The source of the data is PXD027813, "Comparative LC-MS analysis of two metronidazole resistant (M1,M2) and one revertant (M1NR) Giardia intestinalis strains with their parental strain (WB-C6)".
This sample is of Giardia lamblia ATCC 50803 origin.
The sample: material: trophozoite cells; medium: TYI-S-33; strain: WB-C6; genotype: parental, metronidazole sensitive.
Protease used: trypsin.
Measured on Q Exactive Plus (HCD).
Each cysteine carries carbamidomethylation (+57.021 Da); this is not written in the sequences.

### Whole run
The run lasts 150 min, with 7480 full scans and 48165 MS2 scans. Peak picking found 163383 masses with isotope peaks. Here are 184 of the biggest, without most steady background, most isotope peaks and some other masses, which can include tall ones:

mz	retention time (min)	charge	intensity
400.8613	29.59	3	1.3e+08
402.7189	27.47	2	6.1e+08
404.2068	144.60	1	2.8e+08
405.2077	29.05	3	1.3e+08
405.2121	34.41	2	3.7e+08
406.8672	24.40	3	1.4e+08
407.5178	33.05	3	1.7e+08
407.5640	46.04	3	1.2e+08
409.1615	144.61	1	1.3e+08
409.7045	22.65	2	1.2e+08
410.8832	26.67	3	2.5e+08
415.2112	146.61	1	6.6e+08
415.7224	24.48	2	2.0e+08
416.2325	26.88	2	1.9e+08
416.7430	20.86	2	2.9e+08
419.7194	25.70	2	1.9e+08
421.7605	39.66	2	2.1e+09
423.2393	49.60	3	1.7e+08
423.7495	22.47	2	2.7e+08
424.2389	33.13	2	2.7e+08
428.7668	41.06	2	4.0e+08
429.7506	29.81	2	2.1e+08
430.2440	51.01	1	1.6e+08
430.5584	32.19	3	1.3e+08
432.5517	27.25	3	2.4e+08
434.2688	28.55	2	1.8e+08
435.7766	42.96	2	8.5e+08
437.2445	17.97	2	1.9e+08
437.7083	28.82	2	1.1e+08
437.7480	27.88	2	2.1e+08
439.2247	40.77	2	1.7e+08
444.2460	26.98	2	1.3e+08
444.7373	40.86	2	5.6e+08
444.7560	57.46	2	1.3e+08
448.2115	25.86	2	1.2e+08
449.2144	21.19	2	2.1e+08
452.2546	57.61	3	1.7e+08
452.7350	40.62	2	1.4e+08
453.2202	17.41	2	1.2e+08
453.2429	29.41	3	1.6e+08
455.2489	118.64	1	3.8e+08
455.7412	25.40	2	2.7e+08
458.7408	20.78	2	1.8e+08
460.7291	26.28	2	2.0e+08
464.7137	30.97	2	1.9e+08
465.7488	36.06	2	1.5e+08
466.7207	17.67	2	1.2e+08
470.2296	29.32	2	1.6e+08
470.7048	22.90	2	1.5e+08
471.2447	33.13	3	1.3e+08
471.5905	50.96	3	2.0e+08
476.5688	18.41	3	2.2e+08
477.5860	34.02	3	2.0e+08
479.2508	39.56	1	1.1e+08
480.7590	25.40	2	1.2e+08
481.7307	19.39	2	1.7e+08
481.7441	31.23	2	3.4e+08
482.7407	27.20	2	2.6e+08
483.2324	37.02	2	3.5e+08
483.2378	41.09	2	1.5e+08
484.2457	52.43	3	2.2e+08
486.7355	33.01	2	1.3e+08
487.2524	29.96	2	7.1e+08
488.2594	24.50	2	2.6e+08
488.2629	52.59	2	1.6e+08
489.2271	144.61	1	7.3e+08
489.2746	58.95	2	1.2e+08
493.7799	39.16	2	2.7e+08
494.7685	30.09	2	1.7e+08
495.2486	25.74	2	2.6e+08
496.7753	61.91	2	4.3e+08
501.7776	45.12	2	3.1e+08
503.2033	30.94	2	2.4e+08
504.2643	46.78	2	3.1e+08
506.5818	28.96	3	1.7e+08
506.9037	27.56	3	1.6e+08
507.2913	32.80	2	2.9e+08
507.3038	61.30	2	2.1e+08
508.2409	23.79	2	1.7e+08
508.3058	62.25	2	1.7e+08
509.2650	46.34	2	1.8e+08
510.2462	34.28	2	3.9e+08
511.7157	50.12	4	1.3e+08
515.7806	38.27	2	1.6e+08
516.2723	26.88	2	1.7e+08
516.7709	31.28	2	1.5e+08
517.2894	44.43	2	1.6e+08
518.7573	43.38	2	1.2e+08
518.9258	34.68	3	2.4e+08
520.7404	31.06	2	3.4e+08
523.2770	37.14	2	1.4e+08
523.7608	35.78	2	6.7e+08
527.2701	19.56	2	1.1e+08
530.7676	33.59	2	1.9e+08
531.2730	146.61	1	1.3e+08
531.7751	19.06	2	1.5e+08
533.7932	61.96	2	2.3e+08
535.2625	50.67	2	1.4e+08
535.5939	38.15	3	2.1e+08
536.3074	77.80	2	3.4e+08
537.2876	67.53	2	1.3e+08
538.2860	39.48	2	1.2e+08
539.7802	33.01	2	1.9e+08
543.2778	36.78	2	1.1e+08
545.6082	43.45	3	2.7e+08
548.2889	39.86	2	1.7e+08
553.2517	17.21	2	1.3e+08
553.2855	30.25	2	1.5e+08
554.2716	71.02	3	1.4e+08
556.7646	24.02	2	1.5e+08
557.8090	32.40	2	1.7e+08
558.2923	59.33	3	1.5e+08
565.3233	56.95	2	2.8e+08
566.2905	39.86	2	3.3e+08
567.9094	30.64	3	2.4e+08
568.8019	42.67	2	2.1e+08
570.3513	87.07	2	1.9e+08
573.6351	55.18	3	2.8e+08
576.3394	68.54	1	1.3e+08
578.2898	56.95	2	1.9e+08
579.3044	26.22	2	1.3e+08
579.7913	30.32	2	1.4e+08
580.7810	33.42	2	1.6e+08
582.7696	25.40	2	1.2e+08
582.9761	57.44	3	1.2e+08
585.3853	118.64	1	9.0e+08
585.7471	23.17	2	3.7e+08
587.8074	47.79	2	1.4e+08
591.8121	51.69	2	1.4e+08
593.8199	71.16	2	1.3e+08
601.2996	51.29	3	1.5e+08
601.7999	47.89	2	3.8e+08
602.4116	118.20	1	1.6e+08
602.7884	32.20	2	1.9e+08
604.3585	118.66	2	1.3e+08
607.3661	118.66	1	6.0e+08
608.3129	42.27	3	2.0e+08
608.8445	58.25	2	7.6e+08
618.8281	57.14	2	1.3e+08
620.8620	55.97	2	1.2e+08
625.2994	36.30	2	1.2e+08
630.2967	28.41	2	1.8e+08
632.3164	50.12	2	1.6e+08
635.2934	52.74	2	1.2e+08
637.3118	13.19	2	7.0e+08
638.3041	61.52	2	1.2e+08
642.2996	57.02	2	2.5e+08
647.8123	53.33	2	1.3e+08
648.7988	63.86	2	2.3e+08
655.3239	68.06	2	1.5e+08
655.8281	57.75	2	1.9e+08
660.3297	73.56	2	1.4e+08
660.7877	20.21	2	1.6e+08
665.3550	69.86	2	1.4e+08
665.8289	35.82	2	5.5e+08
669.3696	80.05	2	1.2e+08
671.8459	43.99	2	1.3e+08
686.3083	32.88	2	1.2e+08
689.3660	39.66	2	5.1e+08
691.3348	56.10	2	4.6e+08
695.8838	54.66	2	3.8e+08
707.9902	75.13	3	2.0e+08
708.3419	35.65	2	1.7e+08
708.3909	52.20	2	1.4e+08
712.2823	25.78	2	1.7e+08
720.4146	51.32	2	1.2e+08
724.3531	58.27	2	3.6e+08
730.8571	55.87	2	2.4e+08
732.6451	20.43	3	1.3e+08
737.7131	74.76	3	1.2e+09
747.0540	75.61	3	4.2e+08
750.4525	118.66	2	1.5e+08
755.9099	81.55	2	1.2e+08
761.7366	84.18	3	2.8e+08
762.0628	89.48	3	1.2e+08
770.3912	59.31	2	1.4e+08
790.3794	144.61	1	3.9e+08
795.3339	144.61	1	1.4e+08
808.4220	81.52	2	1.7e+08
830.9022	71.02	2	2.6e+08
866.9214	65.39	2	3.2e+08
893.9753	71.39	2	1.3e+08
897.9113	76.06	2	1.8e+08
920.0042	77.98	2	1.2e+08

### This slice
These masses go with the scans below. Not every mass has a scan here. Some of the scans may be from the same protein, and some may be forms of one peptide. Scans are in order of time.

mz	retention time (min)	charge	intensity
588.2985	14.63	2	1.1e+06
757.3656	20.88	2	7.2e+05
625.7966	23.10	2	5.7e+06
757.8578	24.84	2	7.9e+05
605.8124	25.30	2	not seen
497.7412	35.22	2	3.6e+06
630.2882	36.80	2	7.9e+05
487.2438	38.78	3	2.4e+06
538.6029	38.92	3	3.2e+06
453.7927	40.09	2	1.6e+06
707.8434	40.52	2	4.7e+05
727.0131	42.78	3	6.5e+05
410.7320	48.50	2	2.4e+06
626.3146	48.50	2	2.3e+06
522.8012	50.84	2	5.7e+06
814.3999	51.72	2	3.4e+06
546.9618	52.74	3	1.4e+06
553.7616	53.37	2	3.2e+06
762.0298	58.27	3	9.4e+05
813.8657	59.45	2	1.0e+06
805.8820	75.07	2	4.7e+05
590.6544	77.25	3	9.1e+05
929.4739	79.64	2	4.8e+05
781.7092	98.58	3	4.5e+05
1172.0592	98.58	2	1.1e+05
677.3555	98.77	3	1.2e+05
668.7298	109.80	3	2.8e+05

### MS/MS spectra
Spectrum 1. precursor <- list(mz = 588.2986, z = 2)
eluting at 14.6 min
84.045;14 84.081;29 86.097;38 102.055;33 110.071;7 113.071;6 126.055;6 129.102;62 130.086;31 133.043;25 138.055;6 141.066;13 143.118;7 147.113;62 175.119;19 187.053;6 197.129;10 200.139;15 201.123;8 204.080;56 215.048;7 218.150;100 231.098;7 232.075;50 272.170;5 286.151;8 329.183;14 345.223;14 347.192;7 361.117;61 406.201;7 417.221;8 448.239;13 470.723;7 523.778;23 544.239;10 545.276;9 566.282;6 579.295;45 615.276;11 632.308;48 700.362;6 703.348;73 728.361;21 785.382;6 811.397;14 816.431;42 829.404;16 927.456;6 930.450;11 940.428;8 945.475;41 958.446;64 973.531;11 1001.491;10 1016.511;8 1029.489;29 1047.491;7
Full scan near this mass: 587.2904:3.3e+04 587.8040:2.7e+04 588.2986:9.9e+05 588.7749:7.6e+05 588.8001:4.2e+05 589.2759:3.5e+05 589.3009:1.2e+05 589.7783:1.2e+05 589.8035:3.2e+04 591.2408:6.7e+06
Ions assigned: imm E-H2O at 84.045, imm K-NH3 at 84.081, imm L/I at 86.097, a1 at 102.055, y1-H2O at 129.102, y1-NH3 at 130.086, y1 at 147.113, y2-H2O at 200.139, y2-NH3 at 201.123, y2 at 218.150, internal TE at 231.098, b2 at 286.151, y3-H2O at 329.183, y3 at 347.192, b7-H2O++ at 406.201, y4 at 448.239, b8-H2O++ at 470.723, y9++ at 523.778, b4 at 544.239, p-H2O++ at 579.295, b5 at 615.276, a6 at 700.362, b6 at 728.361, b7-H2O at 811.397, b7 at 829.404, a8 at 930.450, b8-H2O at 940.428, b8 at 958.446, a9 at 1001.491, b9 at 1029.489
Suggested sequence: EREEALTEAK
Estimated confidence: 99%

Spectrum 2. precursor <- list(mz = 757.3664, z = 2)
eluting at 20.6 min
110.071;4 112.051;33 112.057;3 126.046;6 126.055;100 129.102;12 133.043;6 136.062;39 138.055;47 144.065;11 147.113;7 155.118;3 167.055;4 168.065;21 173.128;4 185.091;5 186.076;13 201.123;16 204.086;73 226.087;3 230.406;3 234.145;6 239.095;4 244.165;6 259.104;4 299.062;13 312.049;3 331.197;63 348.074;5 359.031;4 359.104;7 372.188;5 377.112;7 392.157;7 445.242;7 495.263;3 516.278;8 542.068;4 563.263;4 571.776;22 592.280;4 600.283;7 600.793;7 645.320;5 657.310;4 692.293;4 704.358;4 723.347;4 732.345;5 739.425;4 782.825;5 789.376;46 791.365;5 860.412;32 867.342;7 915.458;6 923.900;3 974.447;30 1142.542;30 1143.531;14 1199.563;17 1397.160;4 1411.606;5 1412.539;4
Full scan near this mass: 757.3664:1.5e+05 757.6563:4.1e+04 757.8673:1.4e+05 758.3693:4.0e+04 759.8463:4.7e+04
Ions assigned: y1-H2O at 129.102, y1 at 147.113, a2 at 173.128, b2 at 201.123, y2 at 234.145, internal SNG at 259.104, y3 at 331.197, b4 at 372.188, y4 at 445.242, y5 at 516.278, y12-NH3++ at 563.263, y12++ at 571.776, y13++ at 600.283, y6 at 645.320, y14++ at 657.310, y7 at 732.345, y8 at 789.376, y9 at 860.412, y10 at 974.447, y12 at 1142.542, y13 at 1199.563
Suggested sequence: ISNGPANAGSEANPSK
Estimated confidence: 99%

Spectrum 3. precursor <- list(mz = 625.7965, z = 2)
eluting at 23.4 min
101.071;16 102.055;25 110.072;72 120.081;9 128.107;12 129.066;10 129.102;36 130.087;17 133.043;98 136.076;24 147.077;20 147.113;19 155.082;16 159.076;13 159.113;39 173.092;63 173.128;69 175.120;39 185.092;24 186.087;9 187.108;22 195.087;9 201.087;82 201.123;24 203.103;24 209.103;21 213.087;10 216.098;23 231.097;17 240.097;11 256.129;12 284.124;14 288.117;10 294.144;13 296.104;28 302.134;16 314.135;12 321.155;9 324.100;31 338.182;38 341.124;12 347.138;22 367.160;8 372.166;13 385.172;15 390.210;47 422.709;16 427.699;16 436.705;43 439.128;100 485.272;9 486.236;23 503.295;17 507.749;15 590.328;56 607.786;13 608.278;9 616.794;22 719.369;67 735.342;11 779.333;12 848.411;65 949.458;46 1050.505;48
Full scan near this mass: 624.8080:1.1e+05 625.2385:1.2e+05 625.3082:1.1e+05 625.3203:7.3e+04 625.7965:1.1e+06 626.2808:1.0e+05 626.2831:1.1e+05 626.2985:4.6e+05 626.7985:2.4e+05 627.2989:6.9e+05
Ions assigned: imm Q at 101.071, imm E at 102.055, a2 at 173.092, y1 at 175.120, b2 at 201.087, b3-H2O at 284.124, b3 at 302.134, b4-H2O at 385.172, y3 at 390.210, y4 at 503.295, y5 at 590.328, p-H2O++ at 616.794, y6 at 719.369, y7 at 848.411, y8 at 949.458, y9 at 1050.505
Suggested sequence: AETTEESISQR
Estimated confidence: 99%

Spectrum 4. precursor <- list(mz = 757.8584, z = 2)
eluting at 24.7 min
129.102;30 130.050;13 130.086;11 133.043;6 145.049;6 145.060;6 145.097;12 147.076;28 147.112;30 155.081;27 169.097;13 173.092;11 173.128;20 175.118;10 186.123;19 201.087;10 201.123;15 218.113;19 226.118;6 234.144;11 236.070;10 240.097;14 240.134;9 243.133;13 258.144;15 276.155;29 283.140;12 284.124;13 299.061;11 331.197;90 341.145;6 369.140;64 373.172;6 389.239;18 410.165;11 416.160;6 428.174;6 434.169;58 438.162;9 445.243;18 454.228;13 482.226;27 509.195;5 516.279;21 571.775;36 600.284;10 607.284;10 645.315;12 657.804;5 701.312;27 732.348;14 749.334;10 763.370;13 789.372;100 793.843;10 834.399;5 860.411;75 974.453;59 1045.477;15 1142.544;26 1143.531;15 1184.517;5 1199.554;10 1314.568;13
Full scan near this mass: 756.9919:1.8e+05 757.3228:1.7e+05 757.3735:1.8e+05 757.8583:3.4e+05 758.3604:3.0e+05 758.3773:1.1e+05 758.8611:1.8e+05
Compared with scan 2, this peptide measures about 0.98 Da heavier. The peaks in common include scan 2's y7, y8, y9, y10, y12, y12++, y13 and y13++. Shifted by that mass, divided by the ion's charge: scan 2's b4 to 373.172, y14++ to 657.804.
Ions assigned: y1-H2O at 129.102, y1-NH3 at 130.086, internal GS at 145.060, y1 at 147.112, internal GP at 155.081, internal PA at 169.097, internal EA-CO at 173.092, a2 at 173.128, internal EA at 201.087, b2 at 201.123, internal GPA at 226.118, y2 at 234.144, internal PAN at 283.140, y3 at 331.197, internal N[Deamidated]GPA at 341.145, b4 at 373.172, y4 at 445.243, y5 at 516.279, y12++ at 571.775, y13++ at 600.284, y6 at 645.315, y14++ at 657.804, y15++ at 701.312, y7 at 732.348, p-NH3++ at 749.334, y8 at 789.372, y9 at 860.411, y10 at 974.453, y11 at 1045.477, y12 at 1142.544, b13 at 1184.517, y13 at 1199.554, y14 at 1314.568
Suggested sequence: ISN[Deamidated]GPANAGSEANPSK
Estimated confidence: 99%

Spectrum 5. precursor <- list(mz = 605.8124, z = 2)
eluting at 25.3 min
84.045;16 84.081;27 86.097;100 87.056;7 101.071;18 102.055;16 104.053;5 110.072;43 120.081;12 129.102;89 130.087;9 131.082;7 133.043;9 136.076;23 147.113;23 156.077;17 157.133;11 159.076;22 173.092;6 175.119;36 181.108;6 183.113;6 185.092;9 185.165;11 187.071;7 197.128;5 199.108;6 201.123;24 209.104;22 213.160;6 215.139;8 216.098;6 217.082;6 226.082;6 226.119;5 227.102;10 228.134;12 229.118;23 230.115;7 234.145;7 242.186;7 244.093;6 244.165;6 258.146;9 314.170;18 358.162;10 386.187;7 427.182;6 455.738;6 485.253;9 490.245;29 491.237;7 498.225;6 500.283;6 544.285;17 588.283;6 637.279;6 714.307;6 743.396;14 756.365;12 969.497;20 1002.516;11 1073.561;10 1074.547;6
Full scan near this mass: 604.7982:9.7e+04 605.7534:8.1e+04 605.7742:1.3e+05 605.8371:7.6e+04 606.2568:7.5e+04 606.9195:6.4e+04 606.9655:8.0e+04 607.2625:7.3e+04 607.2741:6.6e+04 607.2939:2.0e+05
Ions assigned: imm E-H2O at 84.045, imm L/I at 86.097, imm N at 87.056, imm E at 102.055, imm H at 110.072, y1 at 175.119, a2 at 181.108, b2 at 209.104, y9 at 1002.516, y10 at 1073.561
Suggested sequence: HAEEIGNTALR
Estimated confidence: 45%

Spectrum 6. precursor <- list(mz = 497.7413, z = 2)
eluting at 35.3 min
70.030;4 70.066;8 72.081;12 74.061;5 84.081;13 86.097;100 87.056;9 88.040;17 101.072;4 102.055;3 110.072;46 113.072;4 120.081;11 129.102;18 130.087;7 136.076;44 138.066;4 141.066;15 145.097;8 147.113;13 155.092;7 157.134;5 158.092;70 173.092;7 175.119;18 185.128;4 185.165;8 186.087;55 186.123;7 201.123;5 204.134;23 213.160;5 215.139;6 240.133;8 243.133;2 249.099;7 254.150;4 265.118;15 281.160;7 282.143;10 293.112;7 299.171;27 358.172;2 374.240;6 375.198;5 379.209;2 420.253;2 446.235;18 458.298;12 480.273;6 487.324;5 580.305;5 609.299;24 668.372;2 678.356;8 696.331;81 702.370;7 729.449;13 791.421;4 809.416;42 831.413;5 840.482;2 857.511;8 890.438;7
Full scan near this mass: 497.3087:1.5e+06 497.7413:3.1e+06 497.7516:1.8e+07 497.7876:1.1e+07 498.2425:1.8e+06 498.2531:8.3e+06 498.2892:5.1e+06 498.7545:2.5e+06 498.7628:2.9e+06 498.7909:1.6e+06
Ions assigned: imm P at 70.066, imm T at 74.061, imm K-NH3 at 84.081, imm L/I at 86.097, imm D at 88.040, imm E at 102.055, y1-H2O at 129.102, y1-NH3 at 130.087, imm Y at 136.076, y1 at 147.113, a2 at 265.118, b2 at 293.112, y4 at 458.298, y6 at 702.370, y7 at 831.413
Suggested sequence: YEEDPLTK
Estimated confidence: 60%
Further peaks fit a co-eluting peptide: HQIELGLGK/2 at m/z 497.79, with y2 at 204.134, y4 at 374.240, b3 at 379.209, y5 at 487.324, b6 at 678.356, y7 at 729.449, y8 at 857.511

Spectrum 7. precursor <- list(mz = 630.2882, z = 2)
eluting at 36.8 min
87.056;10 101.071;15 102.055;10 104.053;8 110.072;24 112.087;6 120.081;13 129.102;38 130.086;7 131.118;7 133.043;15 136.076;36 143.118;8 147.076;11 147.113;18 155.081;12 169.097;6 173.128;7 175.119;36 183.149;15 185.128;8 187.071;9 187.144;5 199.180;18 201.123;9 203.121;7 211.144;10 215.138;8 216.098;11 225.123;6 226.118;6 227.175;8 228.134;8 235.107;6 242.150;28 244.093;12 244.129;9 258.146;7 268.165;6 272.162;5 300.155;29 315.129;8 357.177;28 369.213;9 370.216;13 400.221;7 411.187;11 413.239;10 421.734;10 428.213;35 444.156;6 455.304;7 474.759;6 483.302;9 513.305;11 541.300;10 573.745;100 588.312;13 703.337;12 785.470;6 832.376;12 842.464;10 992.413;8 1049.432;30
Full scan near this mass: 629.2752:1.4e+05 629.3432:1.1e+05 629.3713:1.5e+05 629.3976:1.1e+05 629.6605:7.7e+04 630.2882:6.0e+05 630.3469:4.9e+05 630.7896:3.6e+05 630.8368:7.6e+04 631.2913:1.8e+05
Ions assigned: imm N at 87.056, imm E at 102.055, imm R-NH3 at 112.087, imm C(cam) at 133.043, y1 at 175.119, a2 at 183.149, b2 at 211.144, b3 at 268.165, internal NLE at 357.177, y3-NH3 at 400.221, internal PGCE at 444.156, y10++ at 573.745, y5 at 588.312, y6 at 703.337, y7 at 832.376, y8 at 992.413, y9 at 1049.432
Suggested sequence: LPGCEDGNLER
Estimated confidence: 99%

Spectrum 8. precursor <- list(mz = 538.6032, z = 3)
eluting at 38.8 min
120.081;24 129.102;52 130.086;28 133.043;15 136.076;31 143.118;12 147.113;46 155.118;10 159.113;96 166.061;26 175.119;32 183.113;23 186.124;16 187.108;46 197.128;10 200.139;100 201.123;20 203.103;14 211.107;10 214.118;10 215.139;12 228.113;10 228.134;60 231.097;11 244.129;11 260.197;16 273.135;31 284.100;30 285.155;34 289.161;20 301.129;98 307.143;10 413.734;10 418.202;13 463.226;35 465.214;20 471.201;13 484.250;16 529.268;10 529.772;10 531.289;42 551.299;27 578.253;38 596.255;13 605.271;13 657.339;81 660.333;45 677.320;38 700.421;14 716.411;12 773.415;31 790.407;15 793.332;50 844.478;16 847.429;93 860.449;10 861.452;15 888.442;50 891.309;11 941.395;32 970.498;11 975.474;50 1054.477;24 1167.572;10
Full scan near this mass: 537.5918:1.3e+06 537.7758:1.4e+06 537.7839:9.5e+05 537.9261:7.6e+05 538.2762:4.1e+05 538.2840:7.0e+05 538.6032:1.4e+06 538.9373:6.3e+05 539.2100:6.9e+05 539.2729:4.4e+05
Ions assigned: y1-H2O at 129.102, y1-NH3 at 130.086, imm Y at 136.076, y1 at 147.113, y2 at 260.197, a2 at 273.135, b2 at 301.129, y13+++ at 484.250, y10++ at 551.299, y12++ at 657.339
Suggested sequence: YHPDDRPSASDIIK
Estimated confidence: 80%

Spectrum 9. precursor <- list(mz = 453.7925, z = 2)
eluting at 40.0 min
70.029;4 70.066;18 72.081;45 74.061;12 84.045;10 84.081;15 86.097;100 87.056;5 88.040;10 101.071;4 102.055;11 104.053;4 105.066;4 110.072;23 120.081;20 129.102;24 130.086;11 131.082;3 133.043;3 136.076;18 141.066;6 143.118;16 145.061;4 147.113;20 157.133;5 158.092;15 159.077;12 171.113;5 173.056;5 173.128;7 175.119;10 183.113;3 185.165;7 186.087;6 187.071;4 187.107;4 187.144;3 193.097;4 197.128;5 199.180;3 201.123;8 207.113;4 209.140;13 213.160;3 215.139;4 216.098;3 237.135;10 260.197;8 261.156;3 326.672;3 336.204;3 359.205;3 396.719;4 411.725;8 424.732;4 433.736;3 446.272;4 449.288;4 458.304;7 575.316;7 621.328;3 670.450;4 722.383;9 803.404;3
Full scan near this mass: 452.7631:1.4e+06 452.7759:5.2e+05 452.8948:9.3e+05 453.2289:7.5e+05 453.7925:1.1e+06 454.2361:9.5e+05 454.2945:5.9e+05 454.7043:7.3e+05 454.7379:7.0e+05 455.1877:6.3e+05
Ions assigned: imm P at 70.066, imm V at 72.081, imm T at 74.061, imm K-NH3 at 84.081, imm L/I at 86.097, imm H at 110.072, y1-H2O at 129.102, y1-NH3 at 130.086, y1 at 147.113, internal VI-CO at 185.165, internal TL-CO at 187.144, internal TL-H2O at 197.128, a2 at 209.140, internal VI at 213.160, internal TL at 215.139, b2 at 237.135, y2 at 260.197, b3 at 336.204, b4 at 449.288, y6 at 670.450
Suggested sequence: HVVIPTLK
Estimated confidence: 99%

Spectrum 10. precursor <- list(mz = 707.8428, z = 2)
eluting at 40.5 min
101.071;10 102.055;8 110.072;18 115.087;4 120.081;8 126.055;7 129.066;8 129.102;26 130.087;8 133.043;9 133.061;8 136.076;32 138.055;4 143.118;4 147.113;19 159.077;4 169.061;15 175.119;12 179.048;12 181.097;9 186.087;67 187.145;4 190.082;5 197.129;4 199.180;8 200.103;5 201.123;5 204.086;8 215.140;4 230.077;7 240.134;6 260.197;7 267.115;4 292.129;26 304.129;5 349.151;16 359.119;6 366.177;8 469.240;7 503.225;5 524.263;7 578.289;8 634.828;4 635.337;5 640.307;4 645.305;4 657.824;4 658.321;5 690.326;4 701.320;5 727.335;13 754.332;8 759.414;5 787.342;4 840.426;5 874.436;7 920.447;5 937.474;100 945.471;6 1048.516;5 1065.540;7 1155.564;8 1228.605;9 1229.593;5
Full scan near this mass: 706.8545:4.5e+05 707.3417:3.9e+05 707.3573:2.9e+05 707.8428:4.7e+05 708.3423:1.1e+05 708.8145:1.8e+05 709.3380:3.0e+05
Ions assigned: imm Q at 101.071, imm Y at 136.076, b2-NH3 at 169.061, y1 at 175.119, b2 at 186.087, internal IS at 201.123, internal QY at 292.129, b3 at 349.151, y8++ at 469.240, y9-H2O++ at 524.263, y5 at 640.307, y6 at 727.335, y7 at 840.426, y8-NH3 at 920.447, y8 at 937.474, y9-NH3 at 1048.516, y9 at 1065.540, y10 at 1228.605
Suggested sequence: GQYQPISNTYSR isolated at M+1
Estimated confidence: 99%

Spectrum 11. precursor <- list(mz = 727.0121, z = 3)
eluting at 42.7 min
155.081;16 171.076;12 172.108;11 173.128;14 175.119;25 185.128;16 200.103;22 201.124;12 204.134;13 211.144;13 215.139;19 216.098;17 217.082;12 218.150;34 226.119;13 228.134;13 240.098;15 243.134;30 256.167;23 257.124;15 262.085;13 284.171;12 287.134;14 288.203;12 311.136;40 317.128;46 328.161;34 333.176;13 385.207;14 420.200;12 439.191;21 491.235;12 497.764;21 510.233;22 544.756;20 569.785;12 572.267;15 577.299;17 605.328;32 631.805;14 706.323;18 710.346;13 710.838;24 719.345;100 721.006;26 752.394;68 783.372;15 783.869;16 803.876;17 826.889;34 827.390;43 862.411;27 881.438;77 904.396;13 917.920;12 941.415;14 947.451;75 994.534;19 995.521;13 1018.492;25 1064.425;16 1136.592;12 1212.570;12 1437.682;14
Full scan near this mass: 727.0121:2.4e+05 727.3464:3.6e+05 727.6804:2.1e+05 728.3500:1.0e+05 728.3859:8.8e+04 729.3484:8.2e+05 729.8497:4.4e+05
Ions assigned: internal PG at 155.081, a2 at 172.108, b2 at 200.103, y2-NH3 at 201.124, internal ASG at 216.098, y2 at 218.150, internal GAP at 226.119, internal QQ at 257.124, internal QAS at 287.134, b3-NH3 at 311.136, b3 at 328.161, y3 at 333.176, internal PGAGH at 420.200, b4-NH3 at 439.191, internal PGAGHA at 491.235, b5-NH3 at 510.233, b13-H2O++ at 572.267, y5 at 577.299, y15-H2O++ at 710.346, y15-NH3++ at 710.838, y15++ at 719.345, p-H2O+++ at 721.006, y17++ at 783.372, y17++ 13C at 783.869, y18++ at 826.889, y18++ 13C at 827.390, y19++ at 862.411, y20-NH3++ at 917.920, y9 at 947.451, y10 at 1018.492, y12 at 1212.570, y15 at 1437.682
Suggested sequence: QAQQASGAPGAGHAPSADMLDAK
Estimated confidence: 99%

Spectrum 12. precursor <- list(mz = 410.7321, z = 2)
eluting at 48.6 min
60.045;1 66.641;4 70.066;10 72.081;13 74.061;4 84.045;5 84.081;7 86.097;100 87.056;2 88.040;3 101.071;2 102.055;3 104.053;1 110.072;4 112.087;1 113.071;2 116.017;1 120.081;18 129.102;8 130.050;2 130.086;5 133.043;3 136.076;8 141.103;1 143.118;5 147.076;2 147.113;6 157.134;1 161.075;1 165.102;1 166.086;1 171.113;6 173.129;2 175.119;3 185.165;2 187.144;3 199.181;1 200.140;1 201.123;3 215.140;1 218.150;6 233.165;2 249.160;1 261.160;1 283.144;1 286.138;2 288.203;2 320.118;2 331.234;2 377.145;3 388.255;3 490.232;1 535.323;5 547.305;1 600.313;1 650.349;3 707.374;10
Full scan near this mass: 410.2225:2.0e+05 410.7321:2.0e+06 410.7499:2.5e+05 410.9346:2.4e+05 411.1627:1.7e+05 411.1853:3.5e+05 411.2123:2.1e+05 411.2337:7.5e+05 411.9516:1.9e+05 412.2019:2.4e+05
Ions assigned: imm K-NH3 at 84.081, imm L/I at 86.097, imm D at 88.040, imm F at 120.081, y1-H2O at 129.102, y1-NH3 at 130.086, a2 at 143.118, y1 at 147.113, b2 at 171.113, y2-H2O at 200.140, y2-NH3 at 201.123, y2 at 218.150, b3 at 286.138, y3 at 331.234, internal GDFG at 377.145, y4 at 388.255, b5 at 490.232, y5 at 535.323, y6 at 650.349, y7 at 707.374
Suggested sequence: LGDFGIAK
Estimated confidence: 99%

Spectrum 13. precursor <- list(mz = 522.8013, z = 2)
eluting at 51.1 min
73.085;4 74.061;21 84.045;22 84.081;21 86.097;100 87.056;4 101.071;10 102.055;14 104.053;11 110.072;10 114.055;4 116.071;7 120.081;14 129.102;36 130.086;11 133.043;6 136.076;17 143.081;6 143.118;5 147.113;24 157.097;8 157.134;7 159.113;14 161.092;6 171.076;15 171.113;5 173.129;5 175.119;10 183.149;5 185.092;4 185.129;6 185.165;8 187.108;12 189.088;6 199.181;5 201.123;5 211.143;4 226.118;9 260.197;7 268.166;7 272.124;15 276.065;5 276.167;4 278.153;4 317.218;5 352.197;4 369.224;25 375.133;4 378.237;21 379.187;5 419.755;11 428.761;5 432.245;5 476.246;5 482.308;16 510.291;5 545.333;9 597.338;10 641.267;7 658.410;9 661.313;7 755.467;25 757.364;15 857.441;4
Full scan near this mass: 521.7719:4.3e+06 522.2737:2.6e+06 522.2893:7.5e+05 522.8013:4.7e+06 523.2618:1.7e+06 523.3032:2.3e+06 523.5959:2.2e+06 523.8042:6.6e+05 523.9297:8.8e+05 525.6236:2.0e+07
Ions assigned: imm T at 74.061, imm K-NH3 at 84.081, imm L/I at 86.097, y1-H2O at 129.102, y1-NH3 at 130.086, internal AV-CO at 143.118, y1 at 147.113, a2 at 161.092, b2-H2O at 171.076, internal AV at 171.113, internal PL-CO at 183.149, b2 at 189.088, internal PL at 211.143, b3-H2O at 272.124, y3 at 317.218, y7++ at 378.237, y8-H2O++ at 419.755, y8++ at 428.761, y4 at 432.245, internal PLIDA at 510.291, y5 at 545.333, y6 at 658.410, y7 at 755.467
Suggested sequence: STTPLIDAVK
Estimated confidence: 99%
Further peaks fit a co-eluting peptide: VSVCDIPPR/2 at m/z 521.77, with y1 at 175.119, b2 at 187.108, y3 at 369.224, y4 at 482.308, y5 at 597.338, y6 at 757.364

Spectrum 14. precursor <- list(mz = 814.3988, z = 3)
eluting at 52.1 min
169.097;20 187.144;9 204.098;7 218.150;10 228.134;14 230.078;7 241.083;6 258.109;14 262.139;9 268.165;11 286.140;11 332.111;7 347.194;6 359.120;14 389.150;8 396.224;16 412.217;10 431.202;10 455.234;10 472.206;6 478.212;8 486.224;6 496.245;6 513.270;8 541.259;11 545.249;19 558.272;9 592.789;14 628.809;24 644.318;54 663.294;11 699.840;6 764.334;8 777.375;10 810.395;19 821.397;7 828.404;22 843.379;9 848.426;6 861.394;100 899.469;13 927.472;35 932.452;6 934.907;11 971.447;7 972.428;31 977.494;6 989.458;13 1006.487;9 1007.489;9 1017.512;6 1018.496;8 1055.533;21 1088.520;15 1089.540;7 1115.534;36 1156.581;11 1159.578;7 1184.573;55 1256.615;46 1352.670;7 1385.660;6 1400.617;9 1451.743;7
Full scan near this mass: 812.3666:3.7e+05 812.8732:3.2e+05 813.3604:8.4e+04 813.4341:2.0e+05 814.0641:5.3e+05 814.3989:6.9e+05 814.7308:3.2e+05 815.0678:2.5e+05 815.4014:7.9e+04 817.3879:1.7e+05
Ions assigned: internal PA at 169.097, internal VQ at 228.134, internal QE at 258.109, y2 at 262.139, internal PAV at 268.165, internal TDD at 332.111, internal LCD at 389.150, internal PAVQ at 396.224, b3-H2O at 412.217, y8++ at 431.202, b8-H2O++ at 455.234, y4 at 478.212, y9-H2O++ at 486.224, internal PSVQE at 541.259, b4 at 545.249, b10++ at 592.789, y12++ at 628.809, b5 at 644.318, y6 at 663.294, y7 at 764.334, b7-H2O at 810.395, b7 at 828.404, y8-H2O at 843.379, y8 at 861.394, b8 at 927.472, y9-H2O at 971.447, y9-NH3 at 972.428, y9 at 989.458, b9 at 1055.533, y10 at 1088.520, a10 at 1156.581, b10 at 1184.573, y12 at 1256.615, b12 at 1352.670, y13 at 1385.660, b13 at 1451.743
Suggested sequence: RLCDVPSVQEPAVQPTGQTDDK isolated at M+1
Estimated confidence: 99%

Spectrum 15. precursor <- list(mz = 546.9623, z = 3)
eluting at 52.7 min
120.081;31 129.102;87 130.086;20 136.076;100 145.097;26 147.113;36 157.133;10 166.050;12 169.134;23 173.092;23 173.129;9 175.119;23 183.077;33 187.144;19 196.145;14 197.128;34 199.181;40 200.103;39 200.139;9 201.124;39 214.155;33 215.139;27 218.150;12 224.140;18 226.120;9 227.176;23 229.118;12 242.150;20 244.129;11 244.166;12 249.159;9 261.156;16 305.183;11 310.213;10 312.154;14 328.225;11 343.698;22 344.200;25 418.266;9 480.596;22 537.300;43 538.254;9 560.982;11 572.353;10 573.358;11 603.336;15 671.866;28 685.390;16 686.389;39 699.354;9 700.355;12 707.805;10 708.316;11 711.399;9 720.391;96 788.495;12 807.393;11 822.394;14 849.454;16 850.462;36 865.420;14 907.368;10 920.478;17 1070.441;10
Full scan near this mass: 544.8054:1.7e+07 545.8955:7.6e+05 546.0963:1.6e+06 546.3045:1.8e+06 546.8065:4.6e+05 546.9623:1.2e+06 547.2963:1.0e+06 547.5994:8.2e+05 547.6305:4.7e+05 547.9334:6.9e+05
Ions assigned: y1-H2O at 129.102, y1-NH3 at 130.086, y1 at 147.113, b2-NH3 at 183.077, b2 at 200.103, y2-H2O at 200.139, y2-NH3 at 201.124, y2 at 218.150, y3 at 305.183, internal PVD at 312.154, y4 at 418.266, y13+++ at 480.596, internal PPVDE at 538.254, y12++ at 671.866, y13++ at 720.391
Suggested sequence: AQPPVDEIKENLSAK
Estimated confidence: 90%

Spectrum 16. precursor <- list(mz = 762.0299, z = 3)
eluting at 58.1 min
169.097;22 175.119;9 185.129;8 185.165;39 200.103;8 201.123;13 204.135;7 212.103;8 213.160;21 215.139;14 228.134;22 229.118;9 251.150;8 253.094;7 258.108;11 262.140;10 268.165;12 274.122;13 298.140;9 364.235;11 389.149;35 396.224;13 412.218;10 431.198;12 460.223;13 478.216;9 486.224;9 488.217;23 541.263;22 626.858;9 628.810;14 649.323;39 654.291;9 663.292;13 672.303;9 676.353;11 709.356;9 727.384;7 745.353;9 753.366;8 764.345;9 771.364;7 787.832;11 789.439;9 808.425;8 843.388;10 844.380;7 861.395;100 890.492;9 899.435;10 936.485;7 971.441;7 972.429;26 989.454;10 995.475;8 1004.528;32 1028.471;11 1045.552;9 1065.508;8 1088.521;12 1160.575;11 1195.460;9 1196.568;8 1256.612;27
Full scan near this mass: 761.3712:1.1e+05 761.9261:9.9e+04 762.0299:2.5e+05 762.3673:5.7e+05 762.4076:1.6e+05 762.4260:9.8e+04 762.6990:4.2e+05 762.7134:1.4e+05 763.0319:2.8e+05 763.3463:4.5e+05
Ions assigned: internal PA at 169.097, internal VQ at 228.134, internal QE at 258.108, y2 at 262.140, internal PAV at 268.165, b2 at 274.122, internal EPA at 298.140, b3 at 389.149, internal PAVQ at 396.224, internal PSVQ at 412.218, y8++ at 431.198, a4 at 460.223, y4 at 478.216, y9-H2O++ at 486.224, b4 at 488.217, internal PSVQE at 541.263, y12++ at 628.810, b6-H2O at 654.291, y6 at 663.292, b6 at 672.303, b7-H2O at 753.366, y7 at 764.345, b7 at 771.364, y8-H2O at 843.388, y8 at 861.395, b8 at 899.435, y9-H2O at 971.441, y9-NH3 at 972.429, y9 at 989.454, b9 at 1028.471, y10 at 1088.521, b11 at 1196.568, y12 at 1256.612
Suggested sequence: LCDVPSVQEPAVQPTGQTDDK
Estimated confidence: 99%

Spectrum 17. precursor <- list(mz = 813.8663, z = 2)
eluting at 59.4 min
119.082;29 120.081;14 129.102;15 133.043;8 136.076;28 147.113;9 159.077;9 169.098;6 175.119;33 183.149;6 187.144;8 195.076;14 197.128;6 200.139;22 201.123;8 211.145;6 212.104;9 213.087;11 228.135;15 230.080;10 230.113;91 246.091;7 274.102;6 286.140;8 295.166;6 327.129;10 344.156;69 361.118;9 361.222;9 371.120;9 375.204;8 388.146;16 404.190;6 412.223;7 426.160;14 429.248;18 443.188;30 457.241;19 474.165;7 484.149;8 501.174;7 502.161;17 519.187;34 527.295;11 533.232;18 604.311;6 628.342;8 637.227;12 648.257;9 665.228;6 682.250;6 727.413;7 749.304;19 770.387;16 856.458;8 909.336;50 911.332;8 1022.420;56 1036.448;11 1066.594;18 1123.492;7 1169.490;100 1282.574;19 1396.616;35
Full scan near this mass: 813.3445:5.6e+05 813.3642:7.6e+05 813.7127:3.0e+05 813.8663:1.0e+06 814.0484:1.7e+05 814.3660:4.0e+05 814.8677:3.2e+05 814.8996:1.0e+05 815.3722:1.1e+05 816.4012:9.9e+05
Ions assigned: imm F at 120.081, imm C(cam) at 133.043, y1 at 175.119, internal NI-CO at 200.139, b2-H2O at 212.104, b2-NH3 at 213.087, internal NI at 228.135, b2 at 230.113, b3-NH3 at 327.129, b3 at 344.156, internal NIF at 375.204, y3 at 404.190, a4 at 429.248, b4 at 457.241, y4 at 533.232, b5 at 604.311, y5 at 648.257, y6 at 749.304, y7 at 909.336, y8 at 1022.420, y9 at 1169.490, y10 at 1282.574, y11 at 1396.616
Suggested sequence: TQNIFLCTDENDR isolated at M+1
Estimated confidence: 99%

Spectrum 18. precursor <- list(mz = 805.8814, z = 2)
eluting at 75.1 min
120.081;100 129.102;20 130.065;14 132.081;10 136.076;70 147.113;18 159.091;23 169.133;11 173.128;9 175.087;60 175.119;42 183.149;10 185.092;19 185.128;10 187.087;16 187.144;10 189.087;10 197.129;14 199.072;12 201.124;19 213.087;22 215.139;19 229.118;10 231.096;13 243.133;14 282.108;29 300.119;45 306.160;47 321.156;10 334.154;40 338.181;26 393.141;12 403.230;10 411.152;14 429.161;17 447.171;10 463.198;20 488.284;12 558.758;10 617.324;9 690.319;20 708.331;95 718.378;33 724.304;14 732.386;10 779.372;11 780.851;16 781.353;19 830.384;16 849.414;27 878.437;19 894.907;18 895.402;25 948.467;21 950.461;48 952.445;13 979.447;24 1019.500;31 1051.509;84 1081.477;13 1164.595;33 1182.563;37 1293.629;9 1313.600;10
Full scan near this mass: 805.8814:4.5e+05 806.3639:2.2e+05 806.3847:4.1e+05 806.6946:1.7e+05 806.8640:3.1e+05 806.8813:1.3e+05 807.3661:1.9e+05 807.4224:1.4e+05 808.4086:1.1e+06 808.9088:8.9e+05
Ions assigned: y1 at 175.119, a2 at 189.087, b2-H2O at 199.072, b3-H2O at 300.119, b4-H2O at 429.161, b4 at 447.171, y4 at 488.284, y5 at 617.324, y6 at 718.378, y7 at 849.414, y8 at 950.461, y9 at 1051.509, y10 at 1164.595, y11 at 1293.629
Suggested sequence: ESTELTTMTEEALR
Estimated confidence: 99%

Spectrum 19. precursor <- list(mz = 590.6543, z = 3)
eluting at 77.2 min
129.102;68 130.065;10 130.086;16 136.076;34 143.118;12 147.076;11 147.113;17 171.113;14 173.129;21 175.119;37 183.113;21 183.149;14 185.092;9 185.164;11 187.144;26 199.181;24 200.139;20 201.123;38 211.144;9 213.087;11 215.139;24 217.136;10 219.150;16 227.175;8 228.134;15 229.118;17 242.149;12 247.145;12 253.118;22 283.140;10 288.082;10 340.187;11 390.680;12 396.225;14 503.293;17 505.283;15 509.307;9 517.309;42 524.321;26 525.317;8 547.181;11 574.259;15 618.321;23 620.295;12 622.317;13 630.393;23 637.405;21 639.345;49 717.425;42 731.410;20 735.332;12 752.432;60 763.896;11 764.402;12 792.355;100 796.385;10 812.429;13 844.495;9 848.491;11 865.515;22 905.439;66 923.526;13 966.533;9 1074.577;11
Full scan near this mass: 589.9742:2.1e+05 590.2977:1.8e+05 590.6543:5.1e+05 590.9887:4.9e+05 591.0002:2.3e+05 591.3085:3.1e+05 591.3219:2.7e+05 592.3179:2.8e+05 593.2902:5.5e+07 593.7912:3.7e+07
Ions assigned: y1-H2O at 129.102, y1-NH3 at 130.086, y1 at 147.113, a2 at 201.123, b2 at 229.118, internal PAN at 283.140, internal GDD at 288.082, b3-NH3 at 340.187, internal PANL at 396.225, y4 at 505.283, b10-H2O++ at 509.307, b6-NH3 at 622.317, b6 at 639.345, y6 at 735.332, b7 at 752.432, y7 at 792.355, b15++ at 812.429, b8-NH3 at 848.491, b8 at 865.515, y8 at 905.439
Suggested sequence: DIKPANLLIGDDMQVK
Estimated confidence: 99%

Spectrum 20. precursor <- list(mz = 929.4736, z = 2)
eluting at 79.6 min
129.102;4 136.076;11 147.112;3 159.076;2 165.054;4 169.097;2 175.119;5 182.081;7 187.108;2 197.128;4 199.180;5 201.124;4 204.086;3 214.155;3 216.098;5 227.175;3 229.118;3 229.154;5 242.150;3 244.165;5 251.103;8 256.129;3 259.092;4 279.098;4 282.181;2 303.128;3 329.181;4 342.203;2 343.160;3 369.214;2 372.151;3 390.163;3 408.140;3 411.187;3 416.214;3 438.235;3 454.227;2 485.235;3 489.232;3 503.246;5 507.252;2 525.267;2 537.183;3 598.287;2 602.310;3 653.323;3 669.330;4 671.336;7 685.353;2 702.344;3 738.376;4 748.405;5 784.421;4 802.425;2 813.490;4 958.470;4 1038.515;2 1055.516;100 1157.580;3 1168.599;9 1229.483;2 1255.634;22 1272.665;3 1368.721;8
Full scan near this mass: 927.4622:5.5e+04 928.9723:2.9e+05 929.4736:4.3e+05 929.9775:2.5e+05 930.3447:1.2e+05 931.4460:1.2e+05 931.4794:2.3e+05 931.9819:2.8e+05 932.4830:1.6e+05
Ions assigned: imm Y at 136.076, b2-H2O at 169.097, y1 at 175.119, b2 at 187.108, internal LS at 201.124, internal QL-CO at 214.155, internal SQ at 216.098, internal QL at 242.150, internal YS at 251.103, b3-H2O at 256.129, internal SSQ at 303.128, internal SQL at 329.181, b4-H2O at 343.160, internal SSSQ at 390.163, internal SSQL at 416.214, b5 at 489.232, b6 at 602.310, b7-H2O at 671.336, y6 at 738.376, b8-H2O at 784.421, b8 at 802.425, y8 at 958.470, y9 at 1055.516, y10 at 1168.599, y11 at 1255.634, y12 at 1368.721
Suggested sequence: VSSSQLSIPGYSTEFVR isolated at M+1
Estimated confidence: 99%

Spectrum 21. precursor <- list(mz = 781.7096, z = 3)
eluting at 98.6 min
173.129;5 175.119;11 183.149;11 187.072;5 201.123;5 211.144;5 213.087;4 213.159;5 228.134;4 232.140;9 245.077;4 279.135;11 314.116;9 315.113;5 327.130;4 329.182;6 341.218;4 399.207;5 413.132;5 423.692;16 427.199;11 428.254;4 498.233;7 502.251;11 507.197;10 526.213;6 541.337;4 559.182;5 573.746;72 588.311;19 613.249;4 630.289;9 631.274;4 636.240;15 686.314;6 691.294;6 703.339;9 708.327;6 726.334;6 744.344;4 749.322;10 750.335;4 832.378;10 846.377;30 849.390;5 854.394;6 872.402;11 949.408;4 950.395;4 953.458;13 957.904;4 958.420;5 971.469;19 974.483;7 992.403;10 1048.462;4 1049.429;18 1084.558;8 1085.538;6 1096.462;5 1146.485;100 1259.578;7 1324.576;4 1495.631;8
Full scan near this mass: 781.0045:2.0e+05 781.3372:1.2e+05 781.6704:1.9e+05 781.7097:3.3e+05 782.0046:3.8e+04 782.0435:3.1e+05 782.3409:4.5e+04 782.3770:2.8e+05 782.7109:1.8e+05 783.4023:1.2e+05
Against scan 7, the neutral mass is about 1083.55 Da heavier. Recurring here: that scan's y1, y5, y6, y7, y8, y9 and y10++.
Ions assigned: internal LS-CO at 173.129, y1 at 175.119, internal LP-CO at 183.149, internal EG at 187.072, internal LS at 201.123, internal LP at 211.144, internal VL at 213.159, internal QV at 228.134, b2 at 245.077, internal PGC at 315.113, internal SLQ at 329.182, internal LQV at 341.218, b4-H2O at 413.132, internal SLQV at 428.254, b5-H2O at 526.213, internal PGCED at 559.182, y10++ at 573.746, y5 at 588.311, b6-H2O at 613.249, y11++ at 630.289, y6-NH3 at 686.314, y6 at 703.339, b7-H2O at 726.334, b7 at 744.344, y7 at 832.378, b8-H2O at 854.394, b8 at 872.402, b9-H2O at 953.458, b9 at 971.469, y8 at 992.403, y9 at 1049.429, b10 at 1084.558, y10 at 1146.485, y11 at 1259.578
Suggested sequence: EDEGLSLQVLLPGCEDGNLER
Estimated confidence: 99%

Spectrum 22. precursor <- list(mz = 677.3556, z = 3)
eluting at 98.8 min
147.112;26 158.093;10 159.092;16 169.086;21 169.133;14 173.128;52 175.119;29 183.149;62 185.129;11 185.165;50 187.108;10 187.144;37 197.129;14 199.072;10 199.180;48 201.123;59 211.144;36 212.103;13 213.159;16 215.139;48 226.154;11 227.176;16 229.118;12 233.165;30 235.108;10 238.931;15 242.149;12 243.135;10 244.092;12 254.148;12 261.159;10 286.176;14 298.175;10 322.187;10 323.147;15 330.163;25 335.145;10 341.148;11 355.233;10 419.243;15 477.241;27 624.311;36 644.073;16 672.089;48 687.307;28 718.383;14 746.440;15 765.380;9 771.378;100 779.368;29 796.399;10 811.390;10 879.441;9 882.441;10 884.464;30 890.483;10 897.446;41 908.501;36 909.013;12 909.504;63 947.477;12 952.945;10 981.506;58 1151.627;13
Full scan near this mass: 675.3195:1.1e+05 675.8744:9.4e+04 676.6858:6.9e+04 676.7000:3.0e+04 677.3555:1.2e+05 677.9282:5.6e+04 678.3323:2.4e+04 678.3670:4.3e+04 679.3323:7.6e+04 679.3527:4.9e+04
Ions assigned: y1-NH3 at 158.093, y1 at 175.119, a2 at 199.180, b2 at 227.176, internal LDT at 330.163, b3 at 355.233, y4 at 477.241, y5 at 624.311, b6 at 718.383, y6 at 771.378, y7 at 884.464, y8 at 981.506
Suggested sequence: IIQEYALDTPIFFNTSR isolated at M+2
Estimated confidence: 99%

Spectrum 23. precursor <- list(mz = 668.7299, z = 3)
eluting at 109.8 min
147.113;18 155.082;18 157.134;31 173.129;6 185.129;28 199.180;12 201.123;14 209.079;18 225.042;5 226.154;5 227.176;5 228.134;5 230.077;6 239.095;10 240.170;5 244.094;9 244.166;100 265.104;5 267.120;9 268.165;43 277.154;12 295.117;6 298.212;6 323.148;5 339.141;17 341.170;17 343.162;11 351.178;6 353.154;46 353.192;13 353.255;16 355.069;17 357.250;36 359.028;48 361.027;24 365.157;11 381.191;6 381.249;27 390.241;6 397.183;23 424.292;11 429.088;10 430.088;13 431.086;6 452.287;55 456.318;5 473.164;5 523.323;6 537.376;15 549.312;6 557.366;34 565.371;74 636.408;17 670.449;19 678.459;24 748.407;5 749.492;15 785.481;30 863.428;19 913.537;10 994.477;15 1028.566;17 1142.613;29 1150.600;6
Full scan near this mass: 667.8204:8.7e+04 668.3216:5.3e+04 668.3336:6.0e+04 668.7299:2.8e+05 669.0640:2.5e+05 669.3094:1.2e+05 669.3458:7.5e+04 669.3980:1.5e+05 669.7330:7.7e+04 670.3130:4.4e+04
Ions assigned: -
Suggested sequence: none found

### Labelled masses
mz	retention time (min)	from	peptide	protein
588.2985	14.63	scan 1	EREEALTEAK	non-specific serine/threonine protein kinase (A8BVL0)
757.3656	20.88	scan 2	ISNGPANAGSEANPSK	non-specific serine/threonine protein kinase (A8BVL0)
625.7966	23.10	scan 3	AETTEESISQR	non-specific serine/threonine protein kinase (A8BVL0)
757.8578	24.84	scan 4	ISN[Deamidated]GPANAGSEANPSK	non-specific serine/threonine protein kinase (A8BVL0)
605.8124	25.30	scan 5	HAEEIGNTALR (only a guess)	methionine adenosyltransferase (A0A644EZZ4), if the peptide is right
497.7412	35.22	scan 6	YEEDPLTK (uncertain)	methionine adenosyltransferase (A0A644EZZ4), if the peptide is right
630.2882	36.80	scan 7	LPGCEDGNLER	methionine adenosyltransferase (A0A644EZZ4)
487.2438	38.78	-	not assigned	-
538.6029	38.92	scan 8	YHPDDRPSASDIIK (uncertain)	non-specific serine/threonine protein kinase (A8BDZ5), if the peptide is right
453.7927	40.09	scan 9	HVVIPTLK	methionine adenosyltransferase (A0A644EZZ4)
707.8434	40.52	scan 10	GQYQPISNTYSR isolated at M+1	non-specific serine/threonine protein kinase (A8BVL0)
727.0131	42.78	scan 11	QAQQASGAPGAGHAPSADMLDAK	non-specific serine/threonine protein kinase (A8BVL0)
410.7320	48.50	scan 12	LGDFGIAK	non-specific serine/threonine protein kinase (A8BVL0)
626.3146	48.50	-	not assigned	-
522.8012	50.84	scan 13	STTPLIDAVK	non-specific serine/threonine protein kinase (A8BDZ5)
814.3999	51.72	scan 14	RLCDVPSVQEPAVQPTGQTDDK isolated at M+1	non-specific serine/threonine protein kinase (A8BVL0)
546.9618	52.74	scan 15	AQPPVDEIKENLSAK	non-specific serine/threonine protein kinase (A8BVL0)
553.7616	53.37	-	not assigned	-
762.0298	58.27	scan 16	LCDVPSVQEPAVQPTGQTDDK	non-specific serine/threonine protein kinase (A8BVL0)
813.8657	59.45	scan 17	TQNIFLCTDENDR isolated at M+1	non-specific serine/threonine protein kinase (A8BVL0)
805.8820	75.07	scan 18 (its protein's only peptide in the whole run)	ESTELTTMTEEALR	Uncharacterized protein (A8BUC7) (rests on one peptide)
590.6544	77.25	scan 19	DIKPANLLIGDDMQVK	non-specific serine/threonine protein kinase (A8BDZ5)
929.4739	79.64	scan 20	VSSSQLSIPGYSTEFVR isolated at M+1	non-specific serine/threonine protein kinase (A8BDZ5)
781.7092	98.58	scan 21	EDEGLSLQVLLPGCEDGNLER	methionine adenosyltransferase (A0A644EZZ4)
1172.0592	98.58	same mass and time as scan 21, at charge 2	EDEGLSLQVLLPGCEDGNLER	methionine adenosyltransferase (A0A644EZZ4)
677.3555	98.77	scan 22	IIQEYALDTPIFFNTSR isolated at M+2	methionine adenosyltransferase (A0A644EZZ4)
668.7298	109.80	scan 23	not assigned	-

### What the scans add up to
- Scans 1, 2, 3, 4, 10, 11, 12, 14, 15, 16 and 17: 10 peptides of non-specific serine/threonine protein kinase (GL50803_0092498, A8BVL0). These scans cover residues 44-53, 133-145, 152-159, 226-237, 483-505, 654-669, 731-745, 748-769 and 818-828 of its 898 residues.
- Scans 7, 9, 21 and 22: 4 peptides of methionine adenosyltransferase (GL50803_005659, A0A644EZZ4). These scans cover residues 212-219, 223-243 and 396-412 of its 432 residues. Scans 5 and 6 may belong here too.
- Scans 13, 19 and 20: 3 peptides of non-specific serine/threonine protein kinase (GL50803_005346, A8BDZ5). These scans cover residues 151-166, 242-258 and 382-391 of its 493 residues. Scan 8 may belong here too.